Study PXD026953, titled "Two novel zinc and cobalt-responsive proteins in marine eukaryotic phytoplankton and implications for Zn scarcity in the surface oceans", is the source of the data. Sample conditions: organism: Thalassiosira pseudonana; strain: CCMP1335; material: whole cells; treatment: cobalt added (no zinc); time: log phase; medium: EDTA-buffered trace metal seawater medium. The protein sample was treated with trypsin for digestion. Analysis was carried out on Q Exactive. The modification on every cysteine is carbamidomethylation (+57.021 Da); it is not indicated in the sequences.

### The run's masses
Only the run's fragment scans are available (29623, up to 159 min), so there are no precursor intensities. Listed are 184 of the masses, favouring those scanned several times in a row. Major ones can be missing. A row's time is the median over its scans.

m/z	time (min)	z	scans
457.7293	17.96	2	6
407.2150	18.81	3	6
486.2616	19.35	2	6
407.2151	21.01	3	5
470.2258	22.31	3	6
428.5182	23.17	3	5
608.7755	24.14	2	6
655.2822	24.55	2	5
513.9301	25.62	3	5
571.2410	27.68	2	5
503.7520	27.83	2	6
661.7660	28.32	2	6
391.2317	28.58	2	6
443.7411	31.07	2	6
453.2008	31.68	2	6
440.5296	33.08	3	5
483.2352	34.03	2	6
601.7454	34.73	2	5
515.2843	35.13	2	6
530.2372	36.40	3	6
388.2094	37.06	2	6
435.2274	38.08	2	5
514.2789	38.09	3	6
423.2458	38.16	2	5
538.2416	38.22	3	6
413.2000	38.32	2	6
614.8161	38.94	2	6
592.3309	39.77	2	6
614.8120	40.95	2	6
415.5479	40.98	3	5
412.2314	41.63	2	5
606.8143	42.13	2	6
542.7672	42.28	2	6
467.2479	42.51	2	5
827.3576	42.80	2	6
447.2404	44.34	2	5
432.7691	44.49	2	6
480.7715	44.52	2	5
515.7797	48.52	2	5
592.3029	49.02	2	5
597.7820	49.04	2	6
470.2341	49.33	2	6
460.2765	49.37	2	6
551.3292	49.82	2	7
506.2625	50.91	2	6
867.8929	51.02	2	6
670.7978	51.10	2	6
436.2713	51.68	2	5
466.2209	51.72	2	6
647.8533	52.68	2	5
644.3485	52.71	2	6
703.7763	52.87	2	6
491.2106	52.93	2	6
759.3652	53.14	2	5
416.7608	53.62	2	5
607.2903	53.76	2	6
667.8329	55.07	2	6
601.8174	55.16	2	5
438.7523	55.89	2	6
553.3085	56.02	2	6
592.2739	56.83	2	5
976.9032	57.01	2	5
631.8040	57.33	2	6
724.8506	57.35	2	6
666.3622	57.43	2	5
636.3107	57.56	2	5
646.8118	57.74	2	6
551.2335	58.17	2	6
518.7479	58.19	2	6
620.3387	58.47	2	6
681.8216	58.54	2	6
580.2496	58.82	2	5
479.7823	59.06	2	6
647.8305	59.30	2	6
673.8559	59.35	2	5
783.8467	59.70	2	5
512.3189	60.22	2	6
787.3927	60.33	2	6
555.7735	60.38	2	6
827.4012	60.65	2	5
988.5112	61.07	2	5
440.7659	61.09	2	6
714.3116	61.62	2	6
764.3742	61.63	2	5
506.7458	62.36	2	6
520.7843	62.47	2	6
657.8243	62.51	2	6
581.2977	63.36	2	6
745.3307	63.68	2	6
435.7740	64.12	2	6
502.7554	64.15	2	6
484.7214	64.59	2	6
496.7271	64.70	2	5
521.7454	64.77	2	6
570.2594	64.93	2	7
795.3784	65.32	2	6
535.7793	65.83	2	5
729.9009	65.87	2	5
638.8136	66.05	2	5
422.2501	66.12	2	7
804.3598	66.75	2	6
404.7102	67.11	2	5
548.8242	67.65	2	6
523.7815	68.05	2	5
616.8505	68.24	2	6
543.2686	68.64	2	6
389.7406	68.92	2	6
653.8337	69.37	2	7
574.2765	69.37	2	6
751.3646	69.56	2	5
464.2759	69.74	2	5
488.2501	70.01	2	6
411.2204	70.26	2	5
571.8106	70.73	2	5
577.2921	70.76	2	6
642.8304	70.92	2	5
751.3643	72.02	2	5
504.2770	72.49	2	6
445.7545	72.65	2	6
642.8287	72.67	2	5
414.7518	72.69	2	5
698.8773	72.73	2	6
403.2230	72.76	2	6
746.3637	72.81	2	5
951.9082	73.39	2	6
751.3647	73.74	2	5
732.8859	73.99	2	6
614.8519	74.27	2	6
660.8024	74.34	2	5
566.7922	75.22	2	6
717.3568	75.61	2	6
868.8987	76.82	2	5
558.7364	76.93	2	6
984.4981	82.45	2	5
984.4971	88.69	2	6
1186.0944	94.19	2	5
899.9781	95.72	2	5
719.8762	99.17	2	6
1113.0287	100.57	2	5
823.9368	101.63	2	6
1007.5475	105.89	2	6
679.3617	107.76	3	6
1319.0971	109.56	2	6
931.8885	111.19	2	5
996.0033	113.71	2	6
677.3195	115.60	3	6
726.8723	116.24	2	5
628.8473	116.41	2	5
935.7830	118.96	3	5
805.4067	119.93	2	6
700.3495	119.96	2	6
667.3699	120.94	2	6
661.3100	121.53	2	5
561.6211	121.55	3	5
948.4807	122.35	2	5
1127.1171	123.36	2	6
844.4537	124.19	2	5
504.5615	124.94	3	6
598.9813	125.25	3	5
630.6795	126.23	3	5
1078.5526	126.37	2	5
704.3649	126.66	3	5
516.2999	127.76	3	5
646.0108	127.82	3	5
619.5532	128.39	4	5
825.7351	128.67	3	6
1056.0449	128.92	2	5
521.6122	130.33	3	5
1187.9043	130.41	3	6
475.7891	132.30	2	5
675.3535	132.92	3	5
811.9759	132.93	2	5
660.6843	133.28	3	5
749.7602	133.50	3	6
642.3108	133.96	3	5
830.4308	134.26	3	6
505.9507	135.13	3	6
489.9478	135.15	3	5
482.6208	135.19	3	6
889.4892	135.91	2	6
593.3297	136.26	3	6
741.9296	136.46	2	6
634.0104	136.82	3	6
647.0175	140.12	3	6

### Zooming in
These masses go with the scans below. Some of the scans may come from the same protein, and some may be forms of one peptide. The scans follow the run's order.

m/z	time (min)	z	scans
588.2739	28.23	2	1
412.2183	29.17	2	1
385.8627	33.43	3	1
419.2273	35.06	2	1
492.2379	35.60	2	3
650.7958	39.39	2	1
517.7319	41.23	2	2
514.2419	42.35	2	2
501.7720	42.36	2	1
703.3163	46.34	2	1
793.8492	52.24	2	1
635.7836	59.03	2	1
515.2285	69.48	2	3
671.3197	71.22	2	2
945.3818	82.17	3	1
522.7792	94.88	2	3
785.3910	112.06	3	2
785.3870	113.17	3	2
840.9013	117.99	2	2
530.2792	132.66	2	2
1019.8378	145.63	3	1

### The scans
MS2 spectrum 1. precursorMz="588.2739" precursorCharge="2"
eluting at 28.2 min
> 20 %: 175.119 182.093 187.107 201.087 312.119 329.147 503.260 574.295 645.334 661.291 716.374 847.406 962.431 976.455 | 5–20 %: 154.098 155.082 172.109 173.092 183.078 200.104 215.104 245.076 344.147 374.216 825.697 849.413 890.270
Peak assignments:
y7	716.374
y8	847.406
y6	645.334
y9	976.455
b3-NH3	312.119
y5	574.295
b3	329.147
y1	175.119
y4	503.260
internal AE	201.087
b2-H2O	182.093
b2	200.104
y3	374.216
a2	172.109
internal AE-CO	173.092
b2-NH3	183.078
Call: QAEMAAAEAQR
P(correct): 90%
From: Beta'-coat protein (COP3, B8C0Z9, Thalassiosira pseudonana)

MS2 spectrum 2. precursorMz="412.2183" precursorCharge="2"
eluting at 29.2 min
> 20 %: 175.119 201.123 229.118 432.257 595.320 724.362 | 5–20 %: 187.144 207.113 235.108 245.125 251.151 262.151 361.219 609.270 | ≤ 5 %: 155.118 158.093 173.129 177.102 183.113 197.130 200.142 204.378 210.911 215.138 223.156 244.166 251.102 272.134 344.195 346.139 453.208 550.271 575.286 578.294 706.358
Peak assignments:
y5	595.320
a2	201.123
y4	432.257
b2	229.118
y6	724.362
y1	175.119
y3	361.219
y2	262.151
internal YA	235.108
y2-NH3	245.125
internal YA-CO	207.113
y6-H2O	706.358
y5-NH3	578.294
y1-NH3	158.093
y3-NH3	344.195
Call: VEYAVSR
P(correct): 99%
From: NADH:ubiquinone oxidoreductase-like 20kDa subunit domain-containing protein (THAPSDRAFT_24132, B8C955, Thalassiosira pseudonana)

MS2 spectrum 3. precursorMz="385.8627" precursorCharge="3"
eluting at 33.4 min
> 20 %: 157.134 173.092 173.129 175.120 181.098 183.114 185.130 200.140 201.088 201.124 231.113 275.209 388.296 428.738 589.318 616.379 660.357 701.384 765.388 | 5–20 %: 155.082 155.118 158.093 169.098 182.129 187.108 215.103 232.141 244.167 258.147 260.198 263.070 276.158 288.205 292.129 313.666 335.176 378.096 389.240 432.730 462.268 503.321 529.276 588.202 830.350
Peak assignments:
y6	765.388
y6-CH4SO	701.384
y2	275.209
y3	388.296
b2	292.129
y4	503.321
y7²⁺	432.730
Call: YQVDM[Oxidation]DLKK
P(correct): 90%
From: 60S subunit ribosomal protein L27 (Rpl27, B8CDJ9, Thalassiosira pseudonana)

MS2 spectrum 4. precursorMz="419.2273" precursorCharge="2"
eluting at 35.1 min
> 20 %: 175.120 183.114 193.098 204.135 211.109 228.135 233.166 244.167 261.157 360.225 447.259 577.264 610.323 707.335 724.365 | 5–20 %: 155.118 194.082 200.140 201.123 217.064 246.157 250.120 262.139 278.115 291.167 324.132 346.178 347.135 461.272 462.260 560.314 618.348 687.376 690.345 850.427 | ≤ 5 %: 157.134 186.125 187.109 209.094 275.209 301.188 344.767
Peak assignments:
y3	261.157
y6	610.323
y7	724.365
y5	447.259
y4	360.225
y2	204.135
y7-NH3	707.335
b2	228.135
b2-NH3	211.109
a2	200.140
internal NY-CO	250.120
internal NY	278.115
y2-H2O	186.125
y2-NH3	187.109
Call: LNYSVGGK
P(correct): 99%
From: Beta'-coat protein (COP3, B8C0Z9, Thalassiosira pseudonana)

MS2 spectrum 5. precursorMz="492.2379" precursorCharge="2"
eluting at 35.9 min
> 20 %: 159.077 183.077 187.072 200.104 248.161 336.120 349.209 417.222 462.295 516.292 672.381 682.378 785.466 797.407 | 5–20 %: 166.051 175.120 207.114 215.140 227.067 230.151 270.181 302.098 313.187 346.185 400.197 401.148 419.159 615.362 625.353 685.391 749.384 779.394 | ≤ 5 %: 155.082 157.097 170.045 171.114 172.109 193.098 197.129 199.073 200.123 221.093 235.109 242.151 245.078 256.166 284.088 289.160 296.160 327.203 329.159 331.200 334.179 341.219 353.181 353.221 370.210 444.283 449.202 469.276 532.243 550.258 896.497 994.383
Peak assignments:
a2	159.077
y7	797.407
b2	187.072
y3	349.209
y6	682.378
y4	462.295
internal DGY	336.120
y2	248.161
y5	625.353
y7-H2O	779.394
y2-H2O	230.151
b3	302.098
y5²⁺	313.187
b3-H2O	284.088
y3-H2O	331.200
y4-H2O	444.283
internal DGYL	449.202
internal GYL	334.179
Call: GEDGYLTTK
P(correct): 99%
From: Chitin-binding type-1 domain-containing protein (THAPS_12594, B5YLV4, Thalassiosira pseudonana)

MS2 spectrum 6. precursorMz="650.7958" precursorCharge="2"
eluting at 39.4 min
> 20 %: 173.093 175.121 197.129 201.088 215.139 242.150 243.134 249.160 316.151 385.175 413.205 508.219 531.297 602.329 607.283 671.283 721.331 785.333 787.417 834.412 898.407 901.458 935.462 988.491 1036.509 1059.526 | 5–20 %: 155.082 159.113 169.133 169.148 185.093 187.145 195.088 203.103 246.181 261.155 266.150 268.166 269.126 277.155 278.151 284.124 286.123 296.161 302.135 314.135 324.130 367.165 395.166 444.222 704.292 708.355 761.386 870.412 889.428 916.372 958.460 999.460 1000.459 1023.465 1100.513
Peak assignments:
y6	785.333
b2	201.088
y6-CH4SO	721.331
a2	173.093
y4	508.219
y5	671.283
b4-H2O	385.175
y7	898.407
y7-CH4SO	834.412
y8-CH4SO	935.462
y9-CH4SO	1036.509
y5-CH4SO	607.283
y1	175.121
y4-CH4SO	444.222
y9	1100.513
b3-H2O	284.124
y8 isotope	1000.459
y8	999.460
b3	302.135
Call: AETTLNYGM[Oxidation]ER
P(correct): 99%
From: Beta'-coat protein (COP3, B8C0Z9, Thalassiosira pseudonana)

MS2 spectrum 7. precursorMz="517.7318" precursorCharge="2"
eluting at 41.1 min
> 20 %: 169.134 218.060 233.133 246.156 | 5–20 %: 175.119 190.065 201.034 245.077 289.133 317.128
Peak assignments:
b2	218.060
y2	246.156
a2	190.065
y1	175.119
b3	317.128
internal DE	245.077
a3	289.133
Call: CGVDELDAR
P(correct): 99%
From: Chitin-binding type-1 domain-containing protein (THAPS_12594, B5YLV4, Thalassiosira pseudonana)

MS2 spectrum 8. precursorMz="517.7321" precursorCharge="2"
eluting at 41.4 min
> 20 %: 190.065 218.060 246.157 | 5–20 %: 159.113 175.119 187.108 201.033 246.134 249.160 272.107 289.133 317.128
Same precursor as scan 7 and at about the same time. Shared peaks include scan 7's b2, b3, y1 and y2.
Peak assignments:
b2	218.060
y2	246.157
a2	190.065
a3	289.133
y1	175.119
b3	317.128
Call: CGVDELDAR
P(correct): 99%
From: Chitin-binding type-1 domain-containing protein (THAPS_12594, B5YLV4, Thalassiosira pseudonana)

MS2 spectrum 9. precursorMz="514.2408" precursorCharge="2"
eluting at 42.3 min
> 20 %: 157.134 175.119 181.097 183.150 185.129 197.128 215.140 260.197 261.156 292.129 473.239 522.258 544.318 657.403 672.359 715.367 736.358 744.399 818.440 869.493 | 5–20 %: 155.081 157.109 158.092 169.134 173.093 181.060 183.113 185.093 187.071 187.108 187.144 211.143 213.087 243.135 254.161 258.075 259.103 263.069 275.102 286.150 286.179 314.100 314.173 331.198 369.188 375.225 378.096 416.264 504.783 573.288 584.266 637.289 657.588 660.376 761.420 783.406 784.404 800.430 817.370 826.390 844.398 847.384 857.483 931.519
Compared with scan 3, the neutral mass is about 128.10 Da lighter. The peaks in common include that scan's b2. Shifted by that mass: that scan's y3 to 260.197 (y2 here), y4 to 375.225 (y3 here), y6 to 637.289 (y5 here).
Peak assignments:
y6-CH4SO	672.359
y6	736.358
y2	260.197
b2	292.129
y4	522.258
y5	637.289
b2-NH3	275.102
y7-NH3	847.384
y5-CH4SO	573.288
b7-CH4SO	817.370
y3	375.225
Call: YQVDM[Oxidation]DLK
P(correct): 99%
From: 60S subunit ribosomal protein L27 (Rpl27, B8CDJ9, Thalassiosira pseudonana)
Probable co-eluting peptide: RPDLQLAGR [z=2] - y1 175.119, b2 254.161, b3 369.188, y4 416.264, y5 544.318, y6 657.403

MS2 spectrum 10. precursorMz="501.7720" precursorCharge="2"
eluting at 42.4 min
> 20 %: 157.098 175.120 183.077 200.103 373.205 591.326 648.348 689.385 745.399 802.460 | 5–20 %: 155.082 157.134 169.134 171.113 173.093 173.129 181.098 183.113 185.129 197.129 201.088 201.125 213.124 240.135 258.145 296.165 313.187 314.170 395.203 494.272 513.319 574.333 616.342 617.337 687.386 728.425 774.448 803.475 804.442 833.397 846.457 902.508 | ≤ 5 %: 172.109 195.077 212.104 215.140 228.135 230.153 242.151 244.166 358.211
Peak assignments:
y7	745.399
y6	648.348
b2	157.098
y5	591.326
y1	175.120
y7²⁺	373.205
internal PG	155.082
y5²⁺	296.165
y3	395.203
y4	494.272
b3	258.145
internal VT	201.125
y8	846.457
internal VT-H2O	183.113
internal VT-CO	173.129
internal PV	197.129
b3-H2O	240.135
internal PV-CO	169.134
a3	230.153
Call: GVTPGPVGYR
P(correct): 99%
From: Uncharacterized protein (THAPSDRAFT_23126, B8C5W7, Thalassiosira pseudonana)

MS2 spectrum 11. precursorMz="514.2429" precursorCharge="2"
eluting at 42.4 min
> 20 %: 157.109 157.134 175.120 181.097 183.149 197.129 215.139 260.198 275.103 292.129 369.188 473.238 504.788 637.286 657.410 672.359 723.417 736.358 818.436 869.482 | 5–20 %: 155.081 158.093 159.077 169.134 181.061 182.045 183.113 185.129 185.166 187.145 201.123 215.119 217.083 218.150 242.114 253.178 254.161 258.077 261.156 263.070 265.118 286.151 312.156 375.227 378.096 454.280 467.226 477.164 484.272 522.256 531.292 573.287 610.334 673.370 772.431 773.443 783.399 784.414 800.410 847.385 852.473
Same precursor as scan 9 and at about the same time. The peaks in common include scan 9's b2, y2, y3, y4, y5 and y6.
Peak assignments:
y6-CH4SO	672.359
y6	736.358
b2	292.129
b2-NH3	275.103
y2	260.198
y5	637.286
y7-NH3	847.385
y5-CH4SO	573.287
y7-CH4SO	800.410
y4	522.256
y3	375.227
Call: YQVDM[Oxidation]DLK
P(correct): 99%
From: 60S subunit ribosomal protein L27 (Rpl27, B8CDJ9, Thalassiosira pseudonana)
Probable co-eluting peptide: RPDLQLAGR [z=2] - y1 175.120, b2 254.161, b3 369.188, b5 610.334, b6 723.417, y7 772.431, y8 869.482

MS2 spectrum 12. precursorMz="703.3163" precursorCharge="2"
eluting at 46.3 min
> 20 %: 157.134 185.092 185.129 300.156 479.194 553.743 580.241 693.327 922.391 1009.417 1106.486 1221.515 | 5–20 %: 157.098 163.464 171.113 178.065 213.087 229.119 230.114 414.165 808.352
Peak assignments:
a2	157.134
y10	1106.486
y5	580.241
y4	479.194
y10²⁺	553.743
y11	1221.515
b2	185.129
y8	922.391
y6	693.327
b3	300.156
internal PS	185.092
y9	1009.417
y7	808.352
internal ID	229.119
internal PS-CO	157.098
internal DPSN	414.165
internal DP	213.087
Call: AIDPSNDLTGCDK
P(correct): 99%
From: Uncharacterized protein (THAPSDRAFT_bd1950, B8LEY7, Thalassiosira pseudonana)

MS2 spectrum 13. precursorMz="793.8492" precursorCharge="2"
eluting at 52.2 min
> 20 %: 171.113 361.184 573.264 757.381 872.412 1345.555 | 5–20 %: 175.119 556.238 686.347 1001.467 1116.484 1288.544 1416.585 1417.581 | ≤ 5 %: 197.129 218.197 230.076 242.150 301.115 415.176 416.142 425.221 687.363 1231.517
Peak assignments:
y5	573.264
y3	361.184
b2	171.113
y7	757.381
y13	1345.555
y8	872.412
y6	686.347
y9	1001.467
y10	1116.484
y1	175.119
y12	1288.544
y14	1416.585
y5-NH3	556.238
y11	1231.517
internal AGGD	301.115
b3	242.150
internal GGD	230.076
Call: GLAGGDDEDALPDGER
P(correct): 99%
From: Beta'-coat protein (COP3, B8C0Z9, Thalassiosira pseudonana)

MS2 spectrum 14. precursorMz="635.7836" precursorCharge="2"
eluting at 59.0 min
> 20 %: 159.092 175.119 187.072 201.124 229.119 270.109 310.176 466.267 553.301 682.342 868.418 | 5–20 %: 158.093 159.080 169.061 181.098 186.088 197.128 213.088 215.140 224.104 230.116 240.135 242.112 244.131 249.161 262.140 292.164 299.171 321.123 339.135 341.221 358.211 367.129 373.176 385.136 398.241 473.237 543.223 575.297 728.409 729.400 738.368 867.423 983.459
Peak assignments:
y6	682.342
y2	310.176
y5	553.301
imm W	159.092
y7	868.418
y4	466.267
b3-H2O	270.109
b2	187.072
b4-H2O	385.136
b2-H2O	169.061
y2-H2O	292.164
y8	983.459
internal ESGV	373.176
internal SGV	244.131
Call: EGTDWESGVYK
P(correct): 99%
From: SUMO-conjugating enzyme UBC9 (THAPSDRAFT_21811, B8BY49, Thalassiosira pseudonana)

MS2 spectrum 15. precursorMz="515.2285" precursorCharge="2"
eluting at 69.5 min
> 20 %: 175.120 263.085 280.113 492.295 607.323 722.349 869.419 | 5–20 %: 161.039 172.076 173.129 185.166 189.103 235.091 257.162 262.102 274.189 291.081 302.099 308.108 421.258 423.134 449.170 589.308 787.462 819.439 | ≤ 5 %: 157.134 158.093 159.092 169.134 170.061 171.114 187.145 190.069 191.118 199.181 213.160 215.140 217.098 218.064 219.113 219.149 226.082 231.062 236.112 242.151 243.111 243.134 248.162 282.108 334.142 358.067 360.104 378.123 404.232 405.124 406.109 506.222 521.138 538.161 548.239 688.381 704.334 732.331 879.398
Peak assignments:
a2	280.113
y6	722.349
y4	492.295
y5	607.323
y1	175.120
y7	869.419
y3	421.258
y2	274.189
internal DDA	302.099
y2-NH3	257.162
internal FDDA	449.170
b2	308.108
b3	423.134
y5-H2O	589.308
y3-NH3	404.232
internal DD	231.062
y6-H2O	704.334
internal DAF	334.142
y1-NH3	158.093
internal AF	219.113
internal AF-CO	191.118
b3-H2O	405.124
b4	538.161
prec-H2O²⁺	506.222
Call: CFDDAFVR
P(correct): 99%
From: Chitin-binding type-1 domain-containing protein (THAPS_12594, B5YLV4, Thalassiosira pseudonana)

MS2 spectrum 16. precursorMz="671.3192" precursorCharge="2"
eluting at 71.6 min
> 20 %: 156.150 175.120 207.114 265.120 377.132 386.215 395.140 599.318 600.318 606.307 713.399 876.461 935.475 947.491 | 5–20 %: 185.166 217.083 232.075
Peak assignments:
y5	600.318
y7	876.461
y6	713.399
y8	947.491
y3	386.215
y1	175.120
b3-H2O	377.132
a2	207.114
b3	395.140
internal CA	232.075
Call: FSCAYLVDNPR
P(correct): 99%
From: Chitin-binding type-1 domain-containing protein (THAPS_12594, B5YLV4, Thalassiosira pseudonana)

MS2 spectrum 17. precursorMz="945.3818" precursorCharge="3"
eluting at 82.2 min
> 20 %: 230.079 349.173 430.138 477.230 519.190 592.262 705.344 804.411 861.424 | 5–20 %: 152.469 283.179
Peak assignments:
y6	705.344
y5	592.262
b5	519.190
b4-H2O	430.138
y8	861.424
y7	804.411
y4	477.230
y3	349.173
internal ND	230.079
Call: DCTAAWGDGFTCADTNNDGVIDQSDK isolated at M+1
P(correct): 80%
Competing matches: DCTAAWGDGFTCADTN[Deamidated]NDGVIDQSDK - 5%
From: Chitin-binding type-1 domain-containing protein (THAPS_12594, B5YLV4, Thalassiosira pseudonana)

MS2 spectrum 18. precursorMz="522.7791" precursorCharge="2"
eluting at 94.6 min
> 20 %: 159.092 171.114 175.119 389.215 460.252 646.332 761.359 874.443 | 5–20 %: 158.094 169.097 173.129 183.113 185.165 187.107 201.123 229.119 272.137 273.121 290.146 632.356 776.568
Peak assignments: no ion series assigned
Call: not identified

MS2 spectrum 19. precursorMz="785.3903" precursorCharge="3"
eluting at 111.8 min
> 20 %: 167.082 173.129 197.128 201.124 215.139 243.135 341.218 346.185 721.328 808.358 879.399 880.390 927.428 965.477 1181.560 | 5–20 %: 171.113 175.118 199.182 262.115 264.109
Peak assignments:
y8	879.399
b2	243.135
y7	808.358
y6	721.328
a2	215.139
y3	346.185
internal LIN	341.218
y1	175.118
Call: EILINAPGGSVYNFASPYDNGR
P(correct): 90%
From: Chitin-binding type-1 domain-containing protein (THAPS_12594, B5YLV4, Thalassiosira pseudonana)

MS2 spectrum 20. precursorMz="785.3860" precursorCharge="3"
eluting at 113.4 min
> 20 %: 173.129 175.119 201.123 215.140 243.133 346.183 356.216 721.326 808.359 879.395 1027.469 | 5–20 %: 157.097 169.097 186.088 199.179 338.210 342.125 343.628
The same precursor as scan 19, but 2 min later. The peaks in common include scan 19's b2, y1, y3, y6, y7 and y8.
Peak assignments:
y6	721.326
y8	879.395
b2	243.133
y7	808.359
y3	346.183
a2	215.140
y1	175.119
b3	356.216
internal NA	186.088
b3-H2O	338.210
internal AP	169.097
Call: EILINAPGGSVYNFASPYDNGR
P(correct): 90%
From: Chitin-binding type-1 domain-containing protein (THAPS_12594, B5YLV4, Thalassiosira pseudonana)

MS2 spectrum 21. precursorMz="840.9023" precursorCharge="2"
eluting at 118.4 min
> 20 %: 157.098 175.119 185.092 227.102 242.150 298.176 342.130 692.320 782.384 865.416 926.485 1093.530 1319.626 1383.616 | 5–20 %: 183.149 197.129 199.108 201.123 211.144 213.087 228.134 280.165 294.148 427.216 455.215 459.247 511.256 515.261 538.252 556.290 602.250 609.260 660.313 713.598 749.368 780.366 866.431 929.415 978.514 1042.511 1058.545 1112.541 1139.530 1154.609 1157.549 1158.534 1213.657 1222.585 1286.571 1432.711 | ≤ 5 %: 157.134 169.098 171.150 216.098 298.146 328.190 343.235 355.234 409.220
Peak assignments:
y6	782.384
y11-CH4SO	1319.626
b2	185.092
y11	1383.616
a2	157.098
internal PED	342.130
b3	298.176
y11²⁺	692.320
y7-CH4SO	865.416
y1	175.119
y9-CH4SO	1093.530
internal PE	227.102
y7	929.415
internal LPED	455.215
y10	1286.571
internal PE-CO	199.108
internal PEDLM[Oxidation]	602.250
b3-H2O	280.165
y4	556.290
internal PL	211.144
y9-H2O	1139.530
y12-CH4SO	1432.711
y8	1042.511
internal PL-CO	183.149
y3	409.220
Call: SPLPEDLM[Oxidation]PEFSFR
P(correct): 99%
From: Chitin-binding type-1 domain-containing protein (THAPS_12594, B5YLV4, Thalassiosira pseudonana)

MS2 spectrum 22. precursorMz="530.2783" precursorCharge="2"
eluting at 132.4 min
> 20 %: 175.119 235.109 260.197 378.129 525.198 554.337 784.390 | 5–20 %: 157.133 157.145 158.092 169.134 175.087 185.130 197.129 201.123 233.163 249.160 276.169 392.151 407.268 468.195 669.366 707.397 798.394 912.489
Peak assignments:
y6	784.390
internal DDF	378.129
y2	260.197
y4	554.337
internal DDFF	525.198
y5	669.366
y7	912.489
y3	407.268
b2	276.169
Call: FKDDFFLK
P(correct): 99%
From: Chitin-binding type-1 domain-containing protein (THAPS_12594, B5YLV4, Thalassiosira pseudonana)

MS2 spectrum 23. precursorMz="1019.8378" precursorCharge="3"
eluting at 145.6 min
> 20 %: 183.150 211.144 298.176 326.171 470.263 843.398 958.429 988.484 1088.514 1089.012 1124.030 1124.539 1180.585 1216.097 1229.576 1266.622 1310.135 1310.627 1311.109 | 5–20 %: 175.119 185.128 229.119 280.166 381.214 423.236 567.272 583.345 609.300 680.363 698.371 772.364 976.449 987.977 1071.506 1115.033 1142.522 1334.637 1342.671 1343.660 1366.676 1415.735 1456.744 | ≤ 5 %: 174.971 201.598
Peak assignments:
y20²⁺ isotope	1089.012
y10-H2O	1124.539
y7	843.398
y20²⁺	1088.514
y25²⁺ isotope	1310.627
y22²⁺	1180.585
y11	1229.576
internal PL-CO	183.150
y21²⁺	1124.030
a3	298.176
internal PL	211.144
b3	326.171
y8	958.429
y24²⁺	1266.622
y23²⁺	1216.097
y25²⁺	1310.135
internal PLSTA	470.263
b2	229.119
y9	1071.506
b7	698.371
y1	175.119
y5	609.300
b7-H2O	680.363
internal PLSTAI	583.345
y6	772.364
y12	1342.671
y26²⁺	1366.676
y3	423.236
y21-H2O²⁺	1115.033
internal AI	185.128
Call: IDPLSTAIAPGVNTDDLLSALDAYGETFR plus a sodium ion in place of a proton (+21.982 Da), site not determined
P(correct): 90%
From: Chitin-binding type-1 domain-containing protein (THAPS_12594, B5YLV4, Thalassiosira pseudonana)

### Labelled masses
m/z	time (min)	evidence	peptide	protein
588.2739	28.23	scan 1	QAEMAAAEAQR	COP3
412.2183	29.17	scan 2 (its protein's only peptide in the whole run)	VEYAVSR	NADH:ubiquinone oxidoreductase-like 20kDa subunit domain-containing protein (B8C955) (rests on one peptide)
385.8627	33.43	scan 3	YQVDM[Oxidation]DLKK	Rpl27
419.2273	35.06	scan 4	LNYSVGGK	COP3
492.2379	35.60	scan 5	GEDGYLTTK	Chitin-binding type-1 domain-containing protein (B5YLV4)
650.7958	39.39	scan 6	AETTLNYGM[Oxidation]ER	COP3
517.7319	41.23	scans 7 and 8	CGVDELDAR	Chitin-binding type-1 domain-containing protein (B5YLV4)
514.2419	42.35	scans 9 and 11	YQVDM[Oxidation]DLK	Rpl27
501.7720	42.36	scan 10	GVTPGPVGYR	Uncharacterized protein (B8C5W7)
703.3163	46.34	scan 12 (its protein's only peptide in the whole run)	AIDPSNDLTGCDK	Uncharacterized protein (B8LEY7) (rests on one peptide)
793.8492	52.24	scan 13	GLAGGDDEDALPDGER	COP3
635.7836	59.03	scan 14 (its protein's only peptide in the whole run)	EGTDWESGVYK	SUMO-conjugating enzyme UBC9 (B8BY49) (rests on one peptide)
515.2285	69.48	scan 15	CFDDAFVR	Chitin-binding type-1 domain-containing protein (B5YLV4)
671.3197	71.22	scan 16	FSCAYLVDNPR	Chitin-binding type-1 domain-containing protein (B5YLV4)
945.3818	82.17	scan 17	DCTAAWGDGFTCADTNNDGVIDQSDK isolated at M+1 (uncertain)	Chitin-binding type-1 domain-containing protein (B5YLV4)
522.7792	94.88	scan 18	unknown	-
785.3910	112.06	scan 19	EILINAPGGSVYNFASPYDNGR	Chitin-binding type-1 domain-containing protein (B5YLV4)
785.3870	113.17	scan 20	EILINAPGGSVYNFASPYDNGR	Chitin-binding type-1 domain-containing protein (B5YLV4)
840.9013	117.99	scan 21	SPLPEDLM[Oxidation]PEFSFR	Chitin-binding type-1 domain-containing protein (B5YLV4)
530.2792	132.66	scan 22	FKDDFFLK	Chitin-binding type-1 domain-containing protein (B5YLV4)
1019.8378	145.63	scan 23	IDPLSTAIAPGVNTDDLLSALDAYGETFR, carrying a sodium ion in place of a proton (+21.982 Da) at an undetermined site	Chitin-binding type-1 domain-containing protein (B5YLV4)

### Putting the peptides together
- Scans 1, 4, 6 and 13: 4 peptides of Beta'-coat protein (COP3, B8C0Z9, Thalassiosira pseudonana). These scans cover residues 300-310, 366-381, 587-594 and 953-963 of its 1047 residues.
- Scans 3, 9 and 11: 2 peptides of 60S subunit ribosomal protein L27 (Rpl27, B8CDJ9, Thalassiosira pseudonana). These scans cover residues 85-93 of its 145 residues.
- Scans 5, 7, 8, 15, 16, 17, 19, 20, 21, 22 and 23: 9 peptides of Chitin-binding type-1 domain-containing protein (THAPS_12594, B5YLV4, Thalassiosira pseudonana). These scans cover residues 17-53, 237-258, 278-286, 414-458 and 727-749 of its 862 residues.